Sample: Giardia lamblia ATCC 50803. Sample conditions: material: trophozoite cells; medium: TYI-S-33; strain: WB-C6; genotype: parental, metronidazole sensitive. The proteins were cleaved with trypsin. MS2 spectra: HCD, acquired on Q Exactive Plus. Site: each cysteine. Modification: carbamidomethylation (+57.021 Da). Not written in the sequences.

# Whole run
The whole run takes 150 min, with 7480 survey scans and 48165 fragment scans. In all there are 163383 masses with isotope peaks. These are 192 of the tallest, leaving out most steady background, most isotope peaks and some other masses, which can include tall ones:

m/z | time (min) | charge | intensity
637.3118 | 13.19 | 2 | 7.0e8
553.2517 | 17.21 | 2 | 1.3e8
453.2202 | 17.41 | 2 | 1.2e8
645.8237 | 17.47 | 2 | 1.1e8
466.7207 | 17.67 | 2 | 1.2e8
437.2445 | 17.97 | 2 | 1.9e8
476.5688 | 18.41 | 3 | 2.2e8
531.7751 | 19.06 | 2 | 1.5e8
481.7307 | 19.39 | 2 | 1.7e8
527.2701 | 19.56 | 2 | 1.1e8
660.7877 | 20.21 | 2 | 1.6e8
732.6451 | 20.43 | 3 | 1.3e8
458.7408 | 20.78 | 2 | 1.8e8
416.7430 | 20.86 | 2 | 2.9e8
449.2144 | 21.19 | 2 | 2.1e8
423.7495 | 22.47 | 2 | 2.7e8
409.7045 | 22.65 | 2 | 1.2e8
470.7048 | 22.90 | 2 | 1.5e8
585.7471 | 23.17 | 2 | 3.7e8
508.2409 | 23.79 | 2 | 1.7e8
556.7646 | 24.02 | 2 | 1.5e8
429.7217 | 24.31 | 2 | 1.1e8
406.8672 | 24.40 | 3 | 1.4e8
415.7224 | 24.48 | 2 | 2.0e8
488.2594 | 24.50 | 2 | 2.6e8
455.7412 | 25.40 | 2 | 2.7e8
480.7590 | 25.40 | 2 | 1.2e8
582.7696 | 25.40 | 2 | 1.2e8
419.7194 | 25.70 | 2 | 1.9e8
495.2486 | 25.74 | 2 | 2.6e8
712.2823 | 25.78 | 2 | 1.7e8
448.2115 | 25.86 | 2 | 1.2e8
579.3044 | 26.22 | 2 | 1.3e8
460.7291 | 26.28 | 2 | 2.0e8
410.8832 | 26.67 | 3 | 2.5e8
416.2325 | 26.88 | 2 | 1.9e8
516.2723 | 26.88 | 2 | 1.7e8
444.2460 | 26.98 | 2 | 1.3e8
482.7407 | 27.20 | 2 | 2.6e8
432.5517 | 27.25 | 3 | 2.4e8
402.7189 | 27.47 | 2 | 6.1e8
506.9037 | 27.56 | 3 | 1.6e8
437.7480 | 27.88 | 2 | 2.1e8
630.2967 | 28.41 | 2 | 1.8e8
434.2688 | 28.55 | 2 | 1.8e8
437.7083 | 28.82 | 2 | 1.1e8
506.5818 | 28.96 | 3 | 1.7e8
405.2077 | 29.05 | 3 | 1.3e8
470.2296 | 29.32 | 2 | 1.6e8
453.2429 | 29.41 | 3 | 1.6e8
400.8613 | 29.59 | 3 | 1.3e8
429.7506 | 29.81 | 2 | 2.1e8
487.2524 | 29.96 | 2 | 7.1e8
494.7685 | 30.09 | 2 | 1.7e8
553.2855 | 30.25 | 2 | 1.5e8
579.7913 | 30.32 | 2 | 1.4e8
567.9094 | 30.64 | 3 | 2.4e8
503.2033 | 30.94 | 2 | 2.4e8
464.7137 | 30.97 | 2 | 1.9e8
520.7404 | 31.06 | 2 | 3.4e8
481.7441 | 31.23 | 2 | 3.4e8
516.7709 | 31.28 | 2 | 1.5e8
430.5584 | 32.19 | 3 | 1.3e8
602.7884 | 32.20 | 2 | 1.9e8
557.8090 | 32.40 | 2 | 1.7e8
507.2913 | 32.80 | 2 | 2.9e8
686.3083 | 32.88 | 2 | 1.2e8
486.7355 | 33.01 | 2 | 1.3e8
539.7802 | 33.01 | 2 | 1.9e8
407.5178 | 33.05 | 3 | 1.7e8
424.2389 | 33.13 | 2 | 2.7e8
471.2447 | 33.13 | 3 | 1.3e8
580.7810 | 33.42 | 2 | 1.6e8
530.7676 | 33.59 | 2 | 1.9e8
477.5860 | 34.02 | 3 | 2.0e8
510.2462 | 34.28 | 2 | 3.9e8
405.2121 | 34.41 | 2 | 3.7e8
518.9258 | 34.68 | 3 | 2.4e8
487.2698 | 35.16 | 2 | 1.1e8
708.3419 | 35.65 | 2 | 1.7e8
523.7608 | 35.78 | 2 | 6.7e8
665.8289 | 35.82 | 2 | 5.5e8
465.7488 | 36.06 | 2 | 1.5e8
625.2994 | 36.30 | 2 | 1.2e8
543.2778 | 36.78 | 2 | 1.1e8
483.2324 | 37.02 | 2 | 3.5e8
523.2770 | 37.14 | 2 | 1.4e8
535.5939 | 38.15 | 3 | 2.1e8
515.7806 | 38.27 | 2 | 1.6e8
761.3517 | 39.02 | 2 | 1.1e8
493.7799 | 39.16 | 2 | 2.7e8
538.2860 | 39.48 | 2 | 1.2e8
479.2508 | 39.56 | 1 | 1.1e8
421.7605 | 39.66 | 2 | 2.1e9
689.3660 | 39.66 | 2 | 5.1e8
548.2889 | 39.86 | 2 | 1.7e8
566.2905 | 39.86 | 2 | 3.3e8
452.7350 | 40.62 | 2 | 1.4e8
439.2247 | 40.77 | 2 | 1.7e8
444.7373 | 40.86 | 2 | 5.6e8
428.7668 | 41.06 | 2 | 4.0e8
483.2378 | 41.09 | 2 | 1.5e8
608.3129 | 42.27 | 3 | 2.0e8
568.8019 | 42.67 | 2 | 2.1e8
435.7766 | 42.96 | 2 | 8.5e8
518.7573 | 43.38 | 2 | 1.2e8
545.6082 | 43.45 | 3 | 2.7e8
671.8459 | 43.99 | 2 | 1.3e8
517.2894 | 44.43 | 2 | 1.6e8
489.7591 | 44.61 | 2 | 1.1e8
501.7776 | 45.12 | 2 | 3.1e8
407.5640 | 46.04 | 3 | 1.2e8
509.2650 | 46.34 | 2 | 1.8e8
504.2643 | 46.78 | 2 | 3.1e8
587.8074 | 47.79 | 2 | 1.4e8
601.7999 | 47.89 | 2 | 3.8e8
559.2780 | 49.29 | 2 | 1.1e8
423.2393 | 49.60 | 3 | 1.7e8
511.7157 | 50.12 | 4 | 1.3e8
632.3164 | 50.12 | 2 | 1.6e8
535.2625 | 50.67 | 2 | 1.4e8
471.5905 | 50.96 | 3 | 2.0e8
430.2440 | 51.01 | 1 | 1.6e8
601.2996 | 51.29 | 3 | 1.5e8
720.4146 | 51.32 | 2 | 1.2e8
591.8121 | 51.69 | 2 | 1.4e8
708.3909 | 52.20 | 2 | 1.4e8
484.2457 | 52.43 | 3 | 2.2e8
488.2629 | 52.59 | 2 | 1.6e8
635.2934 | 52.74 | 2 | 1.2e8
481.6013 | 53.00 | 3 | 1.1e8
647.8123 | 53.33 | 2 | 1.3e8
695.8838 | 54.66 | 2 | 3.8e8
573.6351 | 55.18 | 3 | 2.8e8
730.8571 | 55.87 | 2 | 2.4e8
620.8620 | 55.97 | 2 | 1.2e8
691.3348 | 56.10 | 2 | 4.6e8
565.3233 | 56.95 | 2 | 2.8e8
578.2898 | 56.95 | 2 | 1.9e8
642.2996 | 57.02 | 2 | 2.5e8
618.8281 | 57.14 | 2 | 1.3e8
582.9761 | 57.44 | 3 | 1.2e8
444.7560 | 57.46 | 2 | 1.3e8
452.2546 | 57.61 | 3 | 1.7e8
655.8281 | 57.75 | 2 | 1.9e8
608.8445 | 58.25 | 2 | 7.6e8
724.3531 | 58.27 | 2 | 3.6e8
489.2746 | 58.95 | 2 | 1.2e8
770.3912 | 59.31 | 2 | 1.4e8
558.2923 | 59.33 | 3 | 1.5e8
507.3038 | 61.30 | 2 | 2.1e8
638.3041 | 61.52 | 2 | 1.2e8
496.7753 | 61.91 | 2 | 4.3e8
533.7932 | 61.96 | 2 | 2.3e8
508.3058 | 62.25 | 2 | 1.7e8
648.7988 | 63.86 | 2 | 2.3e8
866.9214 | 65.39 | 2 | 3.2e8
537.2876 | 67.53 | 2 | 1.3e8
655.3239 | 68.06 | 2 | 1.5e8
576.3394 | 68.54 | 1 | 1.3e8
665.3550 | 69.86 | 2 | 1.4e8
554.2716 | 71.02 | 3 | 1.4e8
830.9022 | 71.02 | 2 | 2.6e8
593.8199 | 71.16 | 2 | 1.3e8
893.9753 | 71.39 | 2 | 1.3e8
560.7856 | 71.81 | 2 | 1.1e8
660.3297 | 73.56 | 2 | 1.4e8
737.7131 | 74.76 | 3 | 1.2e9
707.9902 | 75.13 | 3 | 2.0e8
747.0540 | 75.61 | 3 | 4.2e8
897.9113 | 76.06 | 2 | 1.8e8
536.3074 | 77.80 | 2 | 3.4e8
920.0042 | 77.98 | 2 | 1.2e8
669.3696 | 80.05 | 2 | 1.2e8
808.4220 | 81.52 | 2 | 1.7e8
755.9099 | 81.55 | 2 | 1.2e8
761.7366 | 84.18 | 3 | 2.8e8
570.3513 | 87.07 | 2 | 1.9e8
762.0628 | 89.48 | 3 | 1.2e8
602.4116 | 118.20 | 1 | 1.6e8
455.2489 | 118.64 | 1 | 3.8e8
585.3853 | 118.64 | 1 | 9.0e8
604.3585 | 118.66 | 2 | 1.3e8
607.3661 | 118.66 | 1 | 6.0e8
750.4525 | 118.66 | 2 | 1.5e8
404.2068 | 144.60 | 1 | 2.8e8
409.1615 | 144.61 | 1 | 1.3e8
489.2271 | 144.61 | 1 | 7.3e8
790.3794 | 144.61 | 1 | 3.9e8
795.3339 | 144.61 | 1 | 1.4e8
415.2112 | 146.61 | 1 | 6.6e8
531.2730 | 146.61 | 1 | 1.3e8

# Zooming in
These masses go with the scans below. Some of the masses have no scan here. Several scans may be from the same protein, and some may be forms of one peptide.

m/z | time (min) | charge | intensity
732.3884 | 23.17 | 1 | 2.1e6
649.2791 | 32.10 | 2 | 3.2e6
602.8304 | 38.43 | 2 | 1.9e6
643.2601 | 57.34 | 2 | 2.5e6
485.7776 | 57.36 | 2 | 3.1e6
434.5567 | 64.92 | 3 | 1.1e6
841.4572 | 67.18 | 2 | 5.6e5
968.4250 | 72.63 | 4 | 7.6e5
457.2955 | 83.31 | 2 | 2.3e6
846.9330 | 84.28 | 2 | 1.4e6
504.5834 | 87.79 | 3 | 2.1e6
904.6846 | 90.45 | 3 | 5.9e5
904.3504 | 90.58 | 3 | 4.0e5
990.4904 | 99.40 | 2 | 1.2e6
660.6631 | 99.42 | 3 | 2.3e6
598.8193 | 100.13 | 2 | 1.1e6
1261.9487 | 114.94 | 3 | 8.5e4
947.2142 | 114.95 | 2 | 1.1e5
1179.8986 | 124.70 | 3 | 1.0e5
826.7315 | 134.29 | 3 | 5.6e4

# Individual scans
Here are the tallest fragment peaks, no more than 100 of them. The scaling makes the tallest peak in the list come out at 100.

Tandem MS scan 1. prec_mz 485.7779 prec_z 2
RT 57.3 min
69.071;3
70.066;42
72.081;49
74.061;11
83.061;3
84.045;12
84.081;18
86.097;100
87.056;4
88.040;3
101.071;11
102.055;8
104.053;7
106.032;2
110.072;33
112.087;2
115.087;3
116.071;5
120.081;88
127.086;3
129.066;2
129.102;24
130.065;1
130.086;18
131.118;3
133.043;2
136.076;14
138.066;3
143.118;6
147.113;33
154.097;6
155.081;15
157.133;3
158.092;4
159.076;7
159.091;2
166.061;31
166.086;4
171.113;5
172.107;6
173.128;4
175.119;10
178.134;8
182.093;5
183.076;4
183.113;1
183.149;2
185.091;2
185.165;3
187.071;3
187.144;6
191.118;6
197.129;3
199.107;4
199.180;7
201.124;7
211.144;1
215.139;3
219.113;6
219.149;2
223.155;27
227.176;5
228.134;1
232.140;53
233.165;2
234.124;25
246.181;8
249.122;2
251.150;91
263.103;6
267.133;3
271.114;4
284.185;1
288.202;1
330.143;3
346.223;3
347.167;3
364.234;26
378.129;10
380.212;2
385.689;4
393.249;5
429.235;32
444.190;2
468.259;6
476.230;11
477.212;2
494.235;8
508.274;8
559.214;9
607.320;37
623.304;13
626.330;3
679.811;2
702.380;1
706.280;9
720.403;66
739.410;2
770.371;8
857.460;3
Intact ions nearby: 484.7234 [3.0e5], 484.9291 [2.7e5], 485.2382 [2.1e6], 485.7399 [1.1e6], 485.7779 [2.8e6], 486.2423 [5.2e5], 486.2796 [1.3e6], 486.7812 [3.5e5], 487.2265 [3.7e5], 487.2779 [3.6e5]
Ion assignments: 175.119: y1 +R, 232.140: y2 +G, 347.167: y3 +D, 494.235: y4 +F, 607.320: y5 +L, 720.403: y6 +L, 857.460: y7 +H, 429.235: y7 2+, 251.150: b2 +LH, 364.234: b3 +L, 739.410: b6 +LFD, 158.092: y1-NH3, 330.143: y3-NH3, 476.230: y4-H2O, 477.212: y4-NH3, 346.223: b3-H2O, 223.155: a2, 199.180: int(LL-CO), 227.176: int(LL), 263.103: int(FD), 86.097: imm L/I, 88.040: imm D, 110.072: imm H, 112.087: imm R-NH3, 120.081: imm F
Candidates, best first: {"LHLLFDGR": 0.99}

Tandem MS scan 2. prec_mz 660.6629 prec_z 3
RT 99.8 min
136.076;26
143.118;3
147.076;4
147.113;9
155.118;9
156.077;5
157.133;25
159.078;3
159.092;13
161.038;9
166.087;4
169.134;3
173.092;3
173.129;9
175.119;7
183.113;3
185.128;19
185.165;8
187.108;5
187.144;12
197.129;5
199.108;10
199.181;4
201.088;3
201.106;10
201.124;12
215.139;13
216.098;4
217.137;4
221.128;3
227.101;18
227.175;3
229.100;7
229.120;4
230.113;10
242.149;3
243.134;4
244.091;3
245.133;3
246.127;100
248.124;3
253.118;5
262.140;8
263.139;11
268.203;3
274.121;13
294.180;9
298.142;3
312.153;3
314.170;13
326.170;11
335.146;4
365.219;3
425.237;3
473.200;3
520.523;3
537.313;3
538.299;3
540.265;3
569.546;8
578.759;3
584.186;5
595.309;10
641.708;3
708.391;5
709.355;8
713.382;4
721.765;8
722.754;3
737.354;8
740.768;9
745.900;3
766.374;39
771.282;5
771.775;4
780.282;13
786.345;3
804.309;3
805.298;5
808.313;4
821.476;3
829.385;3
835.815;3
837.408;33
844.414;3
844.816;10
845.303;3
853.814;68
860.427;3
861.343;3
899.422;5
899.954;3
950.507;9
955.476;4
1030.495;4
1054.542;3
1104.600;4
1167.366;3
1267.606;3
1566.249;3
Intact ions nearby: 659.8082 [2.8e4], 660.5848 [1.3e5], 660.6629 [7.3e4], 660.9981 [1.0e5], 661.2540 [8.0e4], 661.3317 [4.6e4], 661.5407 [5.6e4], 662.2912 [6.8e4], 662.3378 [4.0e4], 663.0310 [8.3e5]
Ion assignments: 147.113: y1 +K, 294.180: y2 +F, 365.219: y3 +A, 183.113: y3 2+, 537.313: y5 +TA, 709.355: y7 +GD, 766.374: y8 +G, 837.408: y9 +A, 950.507: y10 +L, 1267.606: y13 +MDA, 185.128: b2 +AI, 314.170: b3 +E, 713.382: b7, 844.414: b8 +M, 1030.495: b10 +DA, 157.133: a2, 242.149: int(LAG)
Candidates, best first: {"AIEISQAMDALAGGDTAAFK": 0.99}

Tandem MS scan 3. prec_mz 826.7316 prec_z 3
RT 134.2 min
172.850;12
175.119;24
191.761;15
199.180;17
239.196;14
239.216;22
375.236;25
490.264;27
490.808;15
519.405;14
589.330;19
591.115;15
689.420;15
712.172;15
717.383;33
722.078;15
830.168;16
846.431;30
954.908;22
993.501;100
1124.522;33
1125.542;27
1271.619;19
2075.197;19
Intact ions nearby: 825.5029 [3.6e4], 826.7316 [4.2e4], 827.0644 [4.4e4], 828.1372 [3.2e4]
Ion assignments: 175.119: y1 +R, 375.236: y3 +SL, 490.264: y4 +D, 589.330: y5 +V, 717.383: y6 +Q, 846.431: y7 +E, 993.501: y8 +F, 1124.522: y9 +M, 1271.619: y10 +F
Candidates, best first: {"MSADSSLTLLDAFMFEQVDSLR picked at isotope +2": 0.90}

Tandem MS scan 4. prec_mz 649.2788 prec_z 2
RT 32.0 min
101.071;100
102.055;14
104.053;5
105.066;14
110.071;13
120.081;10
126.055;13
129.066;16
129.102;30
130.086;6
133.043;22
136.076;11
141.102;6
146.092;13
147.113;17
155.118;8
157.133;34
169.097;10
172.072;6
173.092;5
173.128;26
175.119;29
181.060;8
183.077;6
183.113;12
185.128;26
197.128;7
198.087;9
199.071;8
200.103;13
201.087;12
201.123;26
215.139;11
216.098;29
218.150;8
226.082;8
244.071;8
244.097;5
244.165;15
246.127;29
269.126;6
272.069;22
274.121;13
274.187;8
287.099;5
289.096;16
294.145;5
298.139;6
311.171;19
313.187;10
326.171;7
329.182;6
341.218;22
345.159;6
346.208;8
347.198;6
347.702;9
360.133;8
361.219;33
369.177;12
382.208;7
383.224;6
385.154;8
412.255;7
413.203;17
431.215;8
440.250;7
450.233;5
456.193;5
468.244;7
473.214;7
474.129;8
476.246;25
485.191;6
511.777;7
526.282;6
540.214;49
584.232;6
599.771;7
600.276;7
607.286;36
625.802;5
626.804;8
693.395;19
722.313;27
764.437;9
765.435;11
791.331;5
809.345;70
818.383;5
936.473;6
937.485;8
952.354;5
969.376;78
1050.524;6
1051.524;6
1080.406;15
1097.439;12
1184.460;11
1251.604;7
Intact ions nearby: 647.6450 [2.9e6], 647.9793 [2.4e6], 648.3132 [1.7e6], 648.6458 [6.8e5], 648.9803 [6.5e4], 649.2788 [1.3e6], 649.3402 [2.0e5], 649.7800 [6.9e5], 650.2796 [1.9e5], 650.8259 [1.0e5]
Ion assignments: 175.119: y1 +R, 274.187: y2 +V, 361.219: y3 +S, 476.246: y4 +D, 607.286: y5 +M, 722.313: y6 +D, 809.345: y7 +S, 969.376: y8 +C, 485.191: y8 2+, 1097.439: y9 +Q, 1184.460: y10 +S, 201.123: b2 +LS, 329.182: b3 +Q, 791.331: y7-H2O, 952.354: y8-NH3, 1080.406: y9-NH3, 540.214: y9-H2O 2+, 183.113: b2-H2O, 311.171: b3-H2O, 173.128: a2, 101.071: imm Q, 104.053: imm M, 133.043: imm C(cam)
Candidates, best first: {"LSQCSDMDSVR": 0.99}

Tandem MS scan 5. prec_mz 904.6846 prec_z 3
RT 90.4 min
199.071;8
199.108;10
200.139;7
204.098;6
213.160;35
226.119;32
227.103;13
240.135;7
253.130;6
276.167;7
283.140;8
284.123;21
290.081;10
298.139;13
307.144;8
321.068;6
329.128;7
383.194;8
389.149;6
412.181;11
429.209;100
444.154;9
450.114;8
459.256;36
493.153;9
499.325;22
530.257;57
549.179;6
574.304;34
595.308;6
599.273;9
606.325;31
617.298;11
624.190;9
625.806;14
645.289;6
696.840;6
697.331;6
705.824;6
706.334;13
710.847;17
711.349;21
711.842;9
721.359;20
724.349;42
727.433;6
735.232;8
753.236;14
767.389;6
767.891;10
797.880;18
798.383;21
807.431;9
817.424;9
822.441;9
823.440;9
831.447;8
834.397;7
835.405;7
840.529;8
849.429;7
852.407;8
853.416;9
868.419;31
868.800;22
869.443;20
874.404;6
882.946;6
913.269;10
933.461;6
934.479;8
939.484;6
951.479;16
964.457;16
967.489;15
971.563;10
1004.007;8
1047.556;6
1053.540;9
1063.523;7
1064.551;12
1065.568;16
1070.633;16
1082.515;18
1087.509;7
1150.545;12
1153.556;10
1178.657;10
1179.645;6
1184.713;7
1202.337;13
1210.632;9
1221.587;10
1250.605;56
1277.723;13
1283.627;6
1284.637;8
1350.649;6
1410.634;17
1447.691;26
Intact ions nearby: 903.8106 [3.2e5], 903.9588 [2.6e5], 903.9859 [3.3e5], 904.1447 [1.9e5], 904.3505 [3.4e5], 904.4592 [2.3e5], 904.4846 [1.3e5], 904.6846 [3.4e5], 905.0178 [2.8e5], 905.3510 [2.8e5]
Ion assignments: 459.256: y5, 606.325: y6 +F, 721.359: y7 +D, 868.419: y8 +F, 967.489: y9 +V, 1082.515: y10 +D, 1153.556: y11 +A, 1250.605: y12 +P, 625.806: y12 2+, 1410.634: y13 +C, 705.824: y13 2+, 321.068: b2 +CC, 493.153: b4 +AT, 624.190: b5 +M, 753.236: b6 +E, 913.269: b7 +C, 1202.337: b9 +CE, 200.139: y2-H2O, 617.298: y12-NH3 2+, 735.232: b6-H2O, 284.123: int(PAD), 329.128: int(CPA), 383.194: int(PADV), 389.149: int(CEV), 444.154: int(CPAD), 450.114: int(ECC), 549.179: int(CCEV), 645.289: int(PADVFD)
Candidates, best first: {"CCATMECCEVCPADVFDFPSGAK picked at isotope +1": 0.99}

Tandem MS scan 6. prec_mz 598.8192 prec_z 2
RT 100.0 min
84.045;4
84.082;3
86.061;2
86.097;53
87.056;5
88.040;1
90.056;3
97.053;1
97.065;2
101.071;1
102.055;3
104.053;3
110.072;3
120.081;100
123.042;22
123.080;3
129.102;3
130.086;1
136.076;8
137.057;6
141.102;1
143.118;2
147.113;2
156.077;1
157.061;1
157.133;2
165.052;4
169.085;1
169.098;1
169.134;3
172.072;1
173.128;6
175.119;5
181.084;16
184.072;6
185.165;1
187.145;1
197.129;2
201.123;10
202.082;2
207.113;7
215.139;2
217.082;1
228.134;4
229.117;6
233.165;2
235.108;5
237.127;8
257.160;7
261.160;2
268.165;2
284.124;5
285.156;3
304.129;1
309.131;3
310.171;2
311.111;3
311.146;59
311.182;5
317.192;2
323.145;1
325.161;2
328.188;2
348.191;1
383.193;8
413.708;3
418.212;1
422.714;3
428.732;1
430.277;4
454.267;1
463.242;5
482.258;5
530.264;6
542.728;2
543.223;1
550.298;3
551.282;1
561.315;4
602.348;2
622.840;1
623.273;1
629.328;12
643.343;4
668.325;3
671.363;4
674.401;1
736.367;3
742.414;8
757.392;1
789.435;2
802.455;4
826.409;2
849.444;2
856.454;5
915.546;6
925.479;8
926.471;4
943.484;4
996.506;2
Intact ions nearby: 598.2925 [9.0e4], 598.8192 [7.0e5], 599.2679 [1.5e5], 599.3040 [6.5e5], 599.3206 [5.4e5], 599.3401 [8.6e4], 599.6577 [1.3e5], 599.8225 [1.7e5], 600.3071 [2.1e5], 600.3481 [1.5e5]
Ion assignments: 175.119: y1 +R, 623.273: y5, 736.367: y6 +L, 849.444: y7 +L, 996.506: y8 +F, 201.123: b2 +SL, 348.191: b3 +F, 671.363: b6-H2O, 173.128: a2, 84.045: imm E-H2O, 86.097: imm L/I, 88.040: imm D, 102.055: imm E, 120.081: imm F
Candidates, best first: {"SLFLLDEFGR": 0.55}
Probably mixed in: DIVQPPSGLTDLMIAAR (3+), giving 229.117: b2, 317.192: y3, 328.188: b3, 430.277: y4, 561.315: y5, 674.401: y6

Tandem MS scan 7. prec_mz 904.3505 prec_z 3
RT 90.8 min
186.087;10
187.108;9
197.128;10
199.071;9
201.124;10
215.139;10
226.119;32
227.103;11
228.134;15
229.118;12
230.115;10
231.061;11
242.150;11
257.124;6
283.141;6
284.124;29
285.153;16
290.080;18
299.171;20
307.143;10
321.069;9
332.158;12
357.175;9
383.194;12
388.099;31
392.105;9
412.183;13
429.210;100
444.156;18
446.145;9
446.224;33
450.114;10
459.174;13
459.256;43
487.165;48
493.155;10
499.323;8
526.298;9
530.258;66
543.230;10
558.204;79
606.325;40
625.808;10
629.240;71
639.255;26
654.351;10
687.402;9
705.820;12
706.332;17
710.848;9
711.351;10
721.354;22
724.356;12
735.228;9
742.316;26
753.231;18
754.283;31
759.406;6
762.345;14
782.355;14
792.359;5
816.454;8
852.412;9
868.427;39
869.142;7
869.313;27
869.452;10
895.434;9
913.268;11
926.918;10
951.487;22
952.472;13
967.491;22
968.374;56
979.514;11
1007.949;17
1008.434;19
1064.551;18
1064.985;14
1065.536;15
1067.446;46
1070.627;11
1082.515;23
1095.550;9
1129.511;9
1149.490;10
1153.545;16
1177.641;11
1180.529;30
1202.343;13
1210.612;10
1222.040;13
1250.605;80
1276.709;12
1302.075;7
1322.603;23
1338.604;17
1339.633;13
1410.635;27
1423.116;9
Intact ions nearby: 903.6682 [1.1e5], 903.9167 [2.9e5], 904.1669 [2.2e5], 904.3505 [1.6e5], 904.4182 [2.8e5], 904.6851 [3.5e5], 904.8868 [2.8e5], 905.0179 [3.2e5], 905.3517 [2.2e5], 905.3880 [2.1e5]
Ion assignments: 459.256: y5, 606.325: y6 +F, 721.354: y7 +D, 868.427: y8 +F, 967.491: y9 +V, 1082.515: y10 +D, 1153.545: y11 +A, 1250.605: y12 +P, 625.808: y12 2+, 1410.635: y13 +C, 705.820: y13 2+, 321.069: b2 +CC, 392.105: b3 +A, 493.155: b4 +T, 753.231: b6 +ME, 913.268: b7 +C, 1202.343: b9 +CE, 201.124: y2-NH3, 735.228: b6-H2O, 284.124: int(PAD), 383.194: int(PADV), 444.156: int(CPAD), 450.114: int(ECC), 530.258: int(PADVF)
Candidates, best first: {"CCATMECCEVCPADVFDFPSGAK": 0.99}

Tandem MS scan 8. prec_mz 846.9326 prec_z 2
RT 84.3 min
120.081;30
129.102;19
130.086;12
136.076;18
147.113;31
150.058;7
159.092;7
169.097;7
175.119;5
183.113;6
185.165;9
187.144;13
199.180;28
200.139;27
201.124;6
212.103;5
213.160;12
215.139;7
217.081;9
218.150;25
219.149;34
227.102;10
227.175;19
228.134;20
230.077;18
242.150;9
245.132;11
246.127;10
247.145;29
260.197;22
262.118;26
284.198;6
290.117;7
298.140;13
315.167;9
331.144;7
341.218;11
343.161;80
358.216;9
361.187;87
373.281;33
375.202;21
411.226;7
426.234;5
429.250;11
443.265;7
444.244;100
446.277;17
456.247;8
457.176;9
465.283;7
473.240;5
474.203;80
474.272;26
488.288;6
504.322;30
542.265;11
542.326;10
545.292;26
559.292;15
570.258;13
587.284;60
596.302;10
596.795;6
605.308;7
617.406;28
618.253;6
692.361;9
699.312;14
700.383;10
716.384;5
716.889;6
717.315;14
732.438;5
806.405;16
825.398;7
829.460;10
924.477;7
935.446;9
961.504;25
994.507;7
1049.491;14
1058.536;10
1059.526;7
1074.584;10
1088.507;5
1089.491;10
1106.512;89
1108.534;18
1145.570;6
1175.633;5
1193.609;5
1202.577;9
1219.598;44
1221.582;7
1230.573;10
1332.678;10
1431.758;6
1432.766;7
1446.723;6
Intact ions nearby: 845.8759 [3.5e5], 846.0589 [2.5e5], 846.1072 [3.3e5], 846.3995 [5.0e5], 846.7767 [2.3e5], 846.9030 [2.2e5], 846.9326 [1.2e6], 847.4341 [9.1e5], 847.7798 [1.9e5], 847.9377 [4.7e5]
Ion assignments: 147.113: y1 +K, 218.150: y2 +A, 444.244: y4 +PE, 545.292: y5 +T, 692.361: y6 +F, 806.405: y7 +N, 935.446: y8 +E, 1049.491: y9 +N, 1106.512: y10 +G, 1219.598: y11 +L, 1332.678: y12 +L, 1446.723: y13 +N, 247.145: b2 +VF, 361.187: b3 +N, 474.272: b4 +L, 129.102: y1-H2O, 130.086: y1-NH3, 200.139: y2-H2O, 201.124: y2-NH3, 426.234: y4-H2O, 1088.507: y10-H2O, 1089.491: y10-NH3, 1202.577: y11-NH3, 219.149: a2, 446.277: a4, 284.198: int(LLG), 298.140: int(PEA), 341.218: int(NLL), 375.202: int(FNL), 488.288: int(FNLL), 120.081: imm F
Candidates, best first: {"VFNLLGNENFTPEAK": 0.99}

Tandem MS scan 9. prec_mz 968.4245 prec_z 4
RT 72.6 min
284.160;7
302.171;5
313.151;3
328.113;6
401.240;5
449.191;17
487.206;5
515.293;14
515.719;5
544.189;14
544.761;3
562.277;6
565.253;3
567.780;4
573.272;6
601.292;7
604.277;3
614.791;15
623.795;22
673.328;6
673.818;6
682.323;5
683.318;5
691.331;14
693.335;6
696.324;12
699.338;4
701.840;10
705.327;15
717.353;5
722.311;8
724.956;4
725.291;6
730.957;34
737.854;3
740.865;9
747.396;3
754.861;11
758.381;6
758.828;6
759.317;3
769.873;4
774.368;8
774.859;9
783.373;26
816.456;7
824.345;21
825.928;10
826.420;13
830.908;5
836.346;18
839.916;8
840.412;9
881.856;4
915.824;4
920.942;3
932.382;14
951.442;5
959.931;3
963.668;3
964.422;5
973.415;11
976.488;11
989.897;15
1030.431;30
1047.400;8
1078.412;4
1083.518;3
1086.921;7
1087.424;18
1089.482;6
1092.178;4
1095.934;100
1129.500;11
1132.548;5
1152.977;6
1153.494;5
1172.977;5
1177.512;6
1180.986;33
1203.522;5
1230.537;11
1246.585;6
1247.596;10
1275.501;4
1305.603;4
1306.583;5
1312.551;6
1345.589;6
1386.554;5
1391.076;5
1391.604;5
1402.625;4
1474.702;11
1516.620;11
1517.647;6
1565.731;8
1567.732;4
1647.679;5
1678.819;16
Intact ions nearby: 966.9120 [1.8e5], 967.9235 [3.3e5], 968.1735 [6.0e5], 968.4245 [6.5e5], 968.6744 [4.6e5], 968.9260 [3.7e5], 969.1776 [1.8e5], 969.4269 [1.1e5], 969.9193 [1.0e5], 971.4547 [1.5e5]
Ion assignments: 449.191: y4, 562.277: y5 +I, 722.311: y6 +C, 836.346: y7 +N, 973.415: y8 +H, 487.206: y8 2+, 1030.431: y9 +G, 515.719: y9 2+, 1129.500: y10 +V, 565.253: y10 2+, 1345.589: y12 +SE, 1516.620: y14 +GN, 758.828: y14 2+, 1647.679: y15 +M, 824.345: y15 2+, 881.856: y16 2+ +D, 932.382: y17 2+ +T, 989.897: y18 2+ +D, 1047.400: y19 2+ +D, 1095.934: y20 2+ +P, 730.957: y20 3+, 1180.986: y22 2+ +GL, 1391.076: y26 2+, 1203.522: y33 3+, 604.277: b5, 717.353: b6 +L, 544.761: b9 2+ +YAH, 573.272: b10 2+ +G, 1246.585: b11 +T, 623.795: b11 2+, 705.327: b12 2+ +Y, 754.861: b13 2+ +V, 1565.731: b14 +G, 783.373: b14 2+, 1678.819: b15 +L, 839.916: b15 2+, 1086.921: y20-H2O 2+, 1087.424: y20-NH3 2+, 699.338: b6-H2O, 614.791: b11-H2O 2+, 696.324: b12-H2O 2+, 774.368: b14-H2O 2+, 774.859: b14-NH3 2+, 830.908: b15-H2O 2+, 963.668: precursor-NH3 4+, 313.151: int(PNT), 328.113: int(PDD), 544.189: int(PDDTD), 840.412: b15 2+ 13C, 1247.596: b11 13C
Candidates, best first: {"YPNTQLYAHGTYVGLPDDTDMGNSEVGHNCIGCGR picked at isotope +2": 0.99}

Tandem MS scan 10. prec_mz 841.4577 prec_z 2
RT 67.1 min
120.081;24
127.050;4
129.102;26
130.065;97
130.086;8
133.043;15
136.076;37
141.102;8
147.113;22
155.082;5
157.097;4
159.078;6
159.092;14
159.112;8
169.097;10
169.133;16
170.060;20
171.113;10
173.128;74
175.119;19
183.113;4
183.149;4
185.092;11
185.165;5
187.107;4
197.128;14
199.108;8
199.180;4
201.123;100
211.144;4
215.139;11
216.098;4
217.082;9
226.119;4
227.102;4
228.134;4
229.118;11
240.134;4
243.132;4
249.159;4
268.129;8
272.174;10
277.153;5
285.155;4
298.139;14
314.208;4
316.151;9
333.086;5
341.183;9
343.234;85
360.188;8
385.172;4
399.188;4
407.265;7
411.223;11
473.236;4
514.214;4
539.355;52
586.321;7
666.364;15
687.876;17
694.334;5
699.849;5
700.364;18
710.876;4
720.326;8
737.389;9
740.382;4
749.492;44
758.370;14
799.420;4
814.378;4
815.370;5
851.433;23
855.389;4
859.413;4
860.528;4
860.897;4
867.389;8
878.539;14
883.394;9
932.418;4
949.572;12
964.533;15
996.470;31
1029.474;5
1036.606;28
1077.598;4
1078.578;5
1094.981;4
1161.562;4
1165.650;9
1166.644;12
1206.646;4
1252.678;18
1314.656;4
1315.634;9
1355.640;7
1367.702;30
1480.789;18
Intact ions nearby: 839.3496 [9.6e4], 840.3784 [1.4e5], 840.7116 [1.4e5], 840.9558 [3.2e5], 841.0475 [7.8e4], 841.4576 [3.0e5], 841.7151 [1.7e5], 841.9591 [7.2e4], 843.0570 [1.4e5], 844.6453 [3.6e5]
Ion assignments: 147.113: y1 +K, 343.234: y3 +PV, 539.355: y5 +PV, 749.492: y7 +PI, 878.539: y8 +E, 949.572: y9 +A, 1036.606: y10 +S, 1165.650: y11 +E, 1252.678: y12 +S, 1367.702: y13 +D, 1480.789: y14 +I, 201.123: b2 +TV, 314.208: b3 +I, 932.418: b9, 1029.474: b10 +P, 129.102: y1-H2O, 130.086: y1-NH3, 860.528: y8-H2O, 183.113: b2-H2O, 411.223: b4-H2O, 173.128: a2, 159.078: int(SA), 169.133: int(PV-CO), 183.149: int(PI-CO), 197.128: int(PV), 199.108: int(EP-CO), 211.144: int(PI), 217.082: int(SE), 227.102: int(EP), 229.118: int(ID), 298.139: int(AEP), 316.151: int(IDS), 385.172: int(SAEP), 407.265: int(PIPV), 1166.644: y11 13C
Candidates, best first: {"TVIDSESAEPIPVPVK picked at isotope +1": 0.99}

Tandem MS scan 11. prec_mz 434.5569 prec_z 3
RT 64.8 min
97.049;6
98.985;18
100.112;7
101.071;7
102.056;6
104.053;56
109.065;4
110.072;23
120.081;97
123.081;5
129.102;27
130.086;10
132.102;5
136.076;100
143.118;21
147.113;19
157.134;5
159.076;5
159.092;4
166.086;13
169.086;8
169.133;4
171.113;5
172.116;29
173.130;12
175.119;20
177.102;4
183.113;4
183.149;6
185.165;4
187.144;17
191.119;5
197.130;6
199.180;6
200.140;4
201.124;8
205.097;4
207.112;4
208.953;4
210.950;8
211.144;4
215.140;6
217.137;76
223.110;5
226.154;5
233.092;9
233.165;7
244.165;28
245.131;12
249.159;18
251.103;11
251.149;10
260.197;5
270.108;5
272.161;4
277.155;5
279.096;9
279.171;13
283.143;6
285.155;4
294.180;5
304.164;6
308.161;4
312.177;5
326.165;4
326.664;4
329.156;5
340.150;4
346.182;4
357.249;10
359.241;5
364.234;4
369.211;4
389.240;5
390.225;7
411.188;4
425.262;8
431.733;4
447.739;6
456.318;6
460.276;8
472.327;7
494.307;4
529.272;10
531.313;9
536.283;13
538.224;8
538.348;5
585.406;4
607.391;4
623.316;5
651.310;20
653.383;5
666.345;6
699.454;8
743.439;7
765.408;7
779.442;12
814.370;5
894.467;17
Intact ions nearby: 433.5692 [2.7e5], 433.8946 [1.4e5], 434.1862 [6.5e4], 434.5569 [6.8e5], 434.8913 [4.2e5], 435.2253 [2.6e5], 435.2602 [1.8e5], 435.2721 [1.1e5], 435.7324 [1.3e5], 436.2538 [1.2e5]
Ion assignments: 147.113: y1 +K, 244.165: y2 +P, 357.249: y3 +L, 494.307: y4 +H, 607.391: y5 +L, 779.442: y7 +GD, 390.225: y7 2+, 894.467: y8 +D, 447.739: y8 2+, 529.272: y9 2+ +Y, 245.131: b2 +ML, 129.102: y1-H2O, 130.086: y1-NH3, 226.154: y2-H2O, 217.137: a2, 364.234: int(LHL), 104.053: imm M, 110.072: imm H, 136.076: imm Y
Candidates, best first: {"MLYDGDLHLPK": 0.99}

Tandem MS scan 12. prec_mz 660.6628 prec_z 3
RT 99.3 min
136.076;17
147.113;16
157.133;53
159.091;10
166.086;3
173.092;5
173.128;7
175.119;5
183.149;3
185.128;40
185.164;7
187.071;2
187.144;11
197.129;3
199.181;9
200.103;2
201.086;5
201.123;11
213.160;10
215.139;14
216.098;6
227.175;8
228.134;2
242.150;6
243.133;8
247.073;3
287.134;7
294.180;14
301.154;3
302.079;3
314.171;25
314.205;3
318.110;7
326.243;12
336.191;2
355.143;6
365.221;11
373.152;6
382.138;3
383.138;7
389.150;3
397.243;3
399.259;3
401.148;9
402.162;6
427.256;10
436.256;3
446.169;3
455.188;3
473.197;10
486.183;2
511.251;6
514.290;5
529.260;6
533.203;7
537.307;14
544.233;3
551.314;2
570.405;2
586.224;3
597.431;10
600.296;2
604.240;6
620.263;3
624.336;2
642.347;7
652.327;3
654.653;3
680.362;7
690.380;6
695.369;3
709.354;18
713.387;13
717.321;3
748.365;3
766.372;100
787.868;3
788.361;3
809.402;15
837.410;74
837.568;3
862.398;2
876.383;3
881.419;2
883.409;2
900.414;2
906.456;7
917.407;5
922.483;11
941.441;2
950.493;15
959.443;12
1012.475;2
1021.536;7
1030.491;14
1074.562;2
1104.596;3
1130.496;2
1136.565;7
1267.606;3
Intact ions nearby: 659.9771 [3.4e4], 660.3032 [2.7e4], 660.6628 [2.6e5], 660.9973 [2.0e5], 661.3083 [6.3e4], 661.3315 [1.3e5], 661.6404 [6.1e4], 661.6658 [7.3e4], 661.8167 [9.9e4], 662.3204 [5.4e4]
Same precursor as scan 2. The peaks in common include scan 2's y2, y3, y5, y7, y8, y9, y10 and y13.
Ion assignments: 147.113: y1 +K, 294.180: y2 +F, 365.221: y3 +A, 436.256: y4 +A, 537.307: y5 +T, 652.327: y6 +D, 709.354: y7 +G, 766.372: y8 +G, 837.410: y9 +A, 950.493: y10 +L, 1021.536: y11 +A, 1136.565: y12 +D, 1267.606: y13 +M, 185.128: b2 +AI, 314.171: b3 +E, 427.256: b4 +I, 514.290: b5 +S, 642.347: b6 +Q, 713.387: b7 +A, 959.443: b9 +MD, 1030.491: b10 +A, 748.365: y8-H2O, 624.336: b6-H2O, 695.369: b7-H2O, 941.441: b9-H2O, 1012.475: b10-H2O, 157.133: a2, 399.259: a4, 654.653: precursor-H2O 3+, 173.092: int(TA), 173.128: int(IS-CO), 187.071: int(DA), 200.103: int(QA), 201.123: int(IS), 215.139: int(IE-CO), 216.098: int(SQ), 242.150: int(LAG), 243.133: int(IE), 247.073: int(MD), 287.134: int(SQA), 318.110: int(AMD), 389.150: int(AMDA), 446.169: int(QAMD)
Candidates, best first: {"AIEISQAMDALAGGDTAAFK": 0.99}

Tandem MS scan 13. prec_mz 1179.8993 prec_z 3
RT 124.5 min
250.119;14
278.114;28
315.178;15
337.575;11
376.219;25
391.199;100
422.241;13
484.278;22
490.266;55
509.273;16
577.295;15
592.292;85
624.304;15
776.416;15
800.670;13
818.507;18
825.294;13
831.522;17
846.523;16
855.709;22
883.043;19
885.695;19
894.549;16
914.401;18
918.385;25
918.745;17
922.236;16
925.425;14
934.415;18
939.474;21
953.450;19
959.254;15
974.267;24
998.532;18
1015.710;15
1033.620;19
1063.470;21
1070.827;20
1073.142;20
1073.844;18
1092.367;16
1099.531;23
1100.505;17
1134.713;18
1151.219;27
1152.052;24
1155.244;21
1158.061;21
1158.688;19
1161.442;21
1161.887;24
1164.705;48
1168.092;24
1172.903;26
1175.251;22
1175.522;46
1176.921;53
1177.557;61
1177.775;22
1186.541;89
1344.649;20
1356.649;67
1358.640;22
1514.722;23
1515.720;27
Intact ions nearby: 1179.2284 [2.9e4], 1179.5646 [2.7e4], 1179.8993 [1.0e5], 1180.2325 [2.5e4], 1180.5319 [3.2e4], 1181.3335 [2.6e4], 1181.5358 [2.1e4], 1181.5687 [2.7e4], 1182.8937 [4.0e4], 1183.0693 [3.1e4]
Ion assignments: 376.219: y3 +TQK, 592.292: y5 +SE, 776.416: y7 +AI, 939.474: y8 +Y, 1186.541: y10 +SC, 1356.649: y12 +GL, 1514.722: y14 +SA, 278.114: b2 +NY, 391.199: b3 +L, 490.266: b4 +V, 577.295: b5 +S, 998.532: b9, 250.119: a2, 422.241: int(PPNI), 509.273: int(PPNIS), 1515.720: y14 13C
Candidates, best first: {"NYLVSPPNISDTLDDYLTSAGLSCYAISETQK picked at isotope +2": 0.90}

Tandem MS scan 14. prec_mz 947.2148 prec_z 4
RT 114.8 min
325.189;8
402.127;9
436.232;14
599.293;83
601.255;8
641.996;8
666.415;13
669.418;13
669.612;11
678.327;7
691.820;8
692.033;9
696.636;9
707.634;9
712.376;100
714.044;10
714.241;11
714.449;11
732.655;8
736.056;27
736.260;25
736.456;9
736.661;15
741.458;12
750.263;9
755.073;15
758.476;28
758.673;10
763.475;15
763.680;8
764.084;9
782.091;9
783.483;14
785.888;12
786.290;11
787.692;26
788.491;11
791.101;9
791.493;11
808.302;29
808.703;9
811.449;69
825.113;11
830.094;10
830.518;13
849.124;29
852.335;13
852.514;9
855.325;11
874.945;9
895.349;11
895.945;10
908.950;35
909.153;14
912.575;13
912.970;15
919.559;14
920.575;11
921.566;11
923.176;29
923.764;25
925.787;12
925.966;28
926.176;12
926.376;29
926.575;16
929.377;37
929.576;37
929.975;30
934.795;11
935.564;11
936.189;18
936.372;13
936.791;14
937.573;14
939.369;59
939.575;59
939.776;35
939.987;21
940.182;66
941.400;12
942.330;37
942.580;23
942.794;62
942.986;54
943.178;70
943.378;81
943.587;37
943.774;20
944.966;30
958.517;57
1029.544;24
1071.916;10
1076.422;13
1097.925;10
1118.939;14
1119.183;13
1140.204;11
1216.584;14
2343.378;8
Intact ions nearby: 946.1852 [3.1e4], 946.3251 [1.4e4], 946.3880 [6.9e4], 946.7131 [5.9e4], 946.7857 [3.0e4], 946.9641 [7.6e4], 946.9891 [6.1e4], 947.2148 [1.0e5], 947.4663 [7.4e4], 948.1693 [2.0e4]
Ion assignments: 436.232: y3 +NFR, 599.293: y4 +Y, 811.449: y6 +VL, 958.517: y7 +F, 1029.544: y8 +A, 712.376: b7, 1216.584: b11, 678.327: y11-H2O 2+
Candidates, best first: {"GAIDQNLEEFVINDADGKPVGAVGDNDAFVLYNFR picked at isotope +3": 0.60}

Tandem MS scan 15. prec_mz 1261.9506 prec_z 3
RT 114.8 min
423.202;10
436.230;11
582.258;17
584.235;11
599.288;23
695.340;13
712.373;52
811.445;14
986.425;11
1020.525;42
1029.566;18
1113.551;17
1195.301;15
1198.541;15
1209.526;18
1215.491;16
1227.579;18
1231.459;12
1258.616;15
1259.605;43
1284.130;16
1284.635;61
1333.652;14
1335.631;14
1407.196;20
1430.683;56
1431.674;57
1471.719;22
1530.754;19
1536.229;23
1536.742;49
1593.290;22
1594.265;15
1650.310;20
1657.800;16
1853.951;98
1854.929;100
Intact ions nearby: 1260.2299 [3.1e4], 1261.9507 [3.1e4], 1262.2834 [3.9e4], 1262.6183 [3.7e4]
Ion assignments: 436.230: y3 +NFR, 811.445: y6 +VLY, 1029.566: y8 +AF, 1258.616: y10 +ND, 1430.683: y12 +GD, 1657.800: y15 +GAV, 1853.951: y17 +PV, 1227.579: y23 2+, 1284.130: y24 2+ +I, 1333.652: y25 2+ +V, 1407.196: y26 2+ +F, 1471.719: y27 2+ +E, 599.288: b6, 712.373: b7 +L, 1536.229: b30 2+, 1854.929: y34-NH3 2+, 582.258: b6-NH3, 695.340: b7-NH3, 1284.635: y24 2+ 13C, 1431.674: y12 13C, 1536.742: b30 2+ 13C
Candidates, best first: {"GAIDQNLEEFVINDADGKPVGAVGDNDAFVLYNFR picked at isotope +1": 0.80, "GAIDQN(deam)LEEFVINDADGKPVGAVGDNDAFVLYNFR": 0.10}

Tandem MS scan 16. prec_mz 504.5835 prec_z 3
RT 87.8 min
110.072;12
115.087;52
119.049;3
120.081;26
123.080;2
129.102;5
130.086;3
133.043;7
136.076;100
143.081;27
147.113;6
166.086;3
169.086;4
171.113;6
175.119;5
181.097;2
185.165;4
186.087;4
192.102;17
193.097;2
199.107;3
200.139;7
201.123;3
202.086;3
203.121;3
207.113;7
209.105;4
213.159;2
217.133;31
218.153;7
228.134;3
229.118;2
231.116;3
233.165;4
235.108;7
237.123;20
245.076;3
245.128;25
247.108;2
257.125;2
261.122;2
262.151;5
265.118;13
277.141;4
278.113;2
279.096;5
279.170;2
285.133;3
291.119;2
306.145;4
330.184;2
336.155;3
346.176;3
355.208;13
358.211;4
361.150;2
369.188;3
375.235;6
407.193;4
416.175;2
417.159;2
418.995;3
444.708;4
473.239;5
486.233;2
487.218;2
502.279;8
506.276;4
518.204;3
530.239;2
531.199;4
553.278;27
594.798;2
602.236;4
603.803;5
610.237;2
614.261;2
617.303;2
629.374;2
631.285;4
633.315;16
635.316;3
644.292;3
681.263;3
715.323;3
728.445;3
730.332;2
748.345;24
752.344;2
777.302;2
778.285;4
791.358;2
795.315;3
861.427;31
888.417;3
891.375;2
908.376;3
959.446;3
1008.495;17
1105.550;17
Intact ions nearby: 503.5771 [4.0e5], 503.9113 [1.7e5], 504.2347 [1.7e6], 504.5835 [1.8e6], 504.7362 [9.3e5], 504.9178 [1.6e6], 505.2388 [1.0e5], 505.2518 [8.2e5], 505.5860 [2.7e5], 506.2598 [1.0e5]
Ion assignments: 147.113: y1 +K, 218.153: y2 +A, 355.208: y3 +H, 502.279: y4 +F, 633.315: y5 +M, 748.345: y6 +D, 861.427: y7 +L, 1008.495: y8 +F, 1105.550: y9 +P, 553.278: y9 2+, 603.803: y10 2+ +T, 143.081: b2 +AA, 306.145: b3 +Y, 407.193: b4 +T, 129.102: y1-H2O, 130.086: y1-NH3, 200.139: y2-H2O, 201.123: y2-NH3, 730.332: y6-H2O, 594.798: y10-H2O 2+, 486.233: b5-H2O, 115.087: a2, 171.113: int(TP-CO), 181.097: int(TP-H2O), 199.107: int(TP), 207.113: int(AY-CO), 209.105: int(HA), 217.133: int(PF-CO), 229.118: int(LD), 235.108: int(AY), 237.123: int(YT-CO), 245.128: int(PF), 247.108: int(YT-H2O), 265.118: int(YT), 285.133: int(FH), 336.155: int(AYT), 346.176: int(TPF), 358.211: int(PFL), 416.175: int(MFH), 473.239: int(PFLD), 531.199: int(DMFH), 110.072: imm H, 120.081: imm F, 136.076: imm Y
Candidates, best first: {"AAYTPFLDMFHAK": 0.99}

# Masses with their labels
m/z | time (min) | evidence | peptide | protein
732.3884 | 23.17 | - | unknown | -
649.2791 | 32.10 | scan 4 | LSQCSDMDSVR | V-type proton ATPase subunit (A8BGI6)
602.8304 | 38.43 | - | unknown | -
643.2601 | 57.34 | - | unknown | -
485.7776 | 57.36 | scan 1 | LHLLFDGR | phosphoglycerate mutase (2,3-diphosphoglycerate-independent) (A8BJ46)
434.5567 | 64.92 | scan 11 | MLYDGDLHLPK | phosphoglycerate mutase (2,3-diphosphoglycerate-independent) (A8BJ46)
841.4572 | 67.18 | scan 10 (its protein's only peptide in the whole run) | TVIDSESAEPIPVPVK picked at isotope +1 | DNA mismatch repair protein (A8B6C1) (rests on one peptide)
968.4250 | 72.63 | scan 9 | YPNTQLYAHGTYVGLPDDTDMGNSEVGHNCIGCGR picked at isotope +2 | phosphoglycerate mutase (2,3-diphosphoglycerate-independent) (A8BJ46)
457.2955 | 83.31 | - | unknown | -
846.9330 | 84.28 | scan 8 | VFNLLGNENFTPEAK | V-type proton ATPase subunit (A8BGI6)
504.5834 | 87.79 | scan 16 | AAYTPFLDMFHAK | phosphoglycerate mutase (2,3-diphosphoglycerate-independent) (A8BJ46)
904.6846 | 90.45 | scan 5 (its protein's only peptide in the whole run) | CCATMECCEVCPADVFDFPSGAK picked at isotope +1 | Ferredoxin Fd1, Fd2 (A8BZJ3) (rests on one peptide)
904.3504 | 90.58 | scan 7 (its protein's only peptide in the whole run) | CCATMECCEVCPADVFDFPSGAK | Ferredoxin Fd1, Fd2 (A8BZJ3) (rests on one peptide)
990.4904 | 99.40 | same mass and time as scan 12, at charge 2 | AIEISQAMDALAGGDTAAFK | phosphoglycerate mutase (2,3-diphosphoglycerate-independent) (A8BJ46)
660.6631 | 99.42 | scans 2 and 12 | AIEISQAMDALAGGDTAAFK | phosphoglycerate mutase (2,3-diphosphoglycerate-independent) (A8BJ46)
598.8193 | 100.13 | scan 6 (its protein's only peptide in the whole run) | SLFLLDEFGR (uncertain) | DNA mismatch repair protein (A8B6C1), if the peptide is right (rests on one peptide)
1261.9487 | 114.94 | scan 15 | GAIDQNLEEFVINDADGKPVGAVGDNDAFVLYNFR picked at isotope +1 (uncertain) | phosphoglycerate mutase (2,3-diphosphoglycerate-independent) (A8BJ46)
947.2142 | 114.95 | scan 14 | GAIDQNLEEFVINDADGKPVGAVGDNDAFVLYNFR picked at isotope +3 (uncertain) | phosphoglycerate mutase (2,3-diphosphoglycerate-independent) (A8BJ46), if the peptide is right
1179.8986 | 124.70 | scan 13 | NYLVSPPNISDTLDDYLTSAGLSCYAISETQK picked at isotope +2 | phosphoglycerate mutase (2,3-diphosphoglycerate-independent) (A8BJ46)
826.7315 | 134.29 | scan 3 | MSADSSLTLLDAFMFEQVDSLR picked at isotope +2 | V-type proton ATPase subunit (A8BGI6)

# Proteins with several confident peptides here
- Scans 1, 2, 9, 11, 12, 13, 15 and 16: 7 peptides of phosphoglycerate mutase (2,3-diphosphoglycerate-independent) (GL50803_008822, A8BJ46). These scans cover residues 42-89, 163-170, 253-287, 291-310 and 350-392 of its 589 residues. Scan 14 may belong here too.
- Scans 3, 4 and 8: 3 peptides of V-type proton ATPase subunit (GL50803_0013000, A8BGI6). These scans cover residues 224-238, 256-266 and 282-303 of its 351 residues.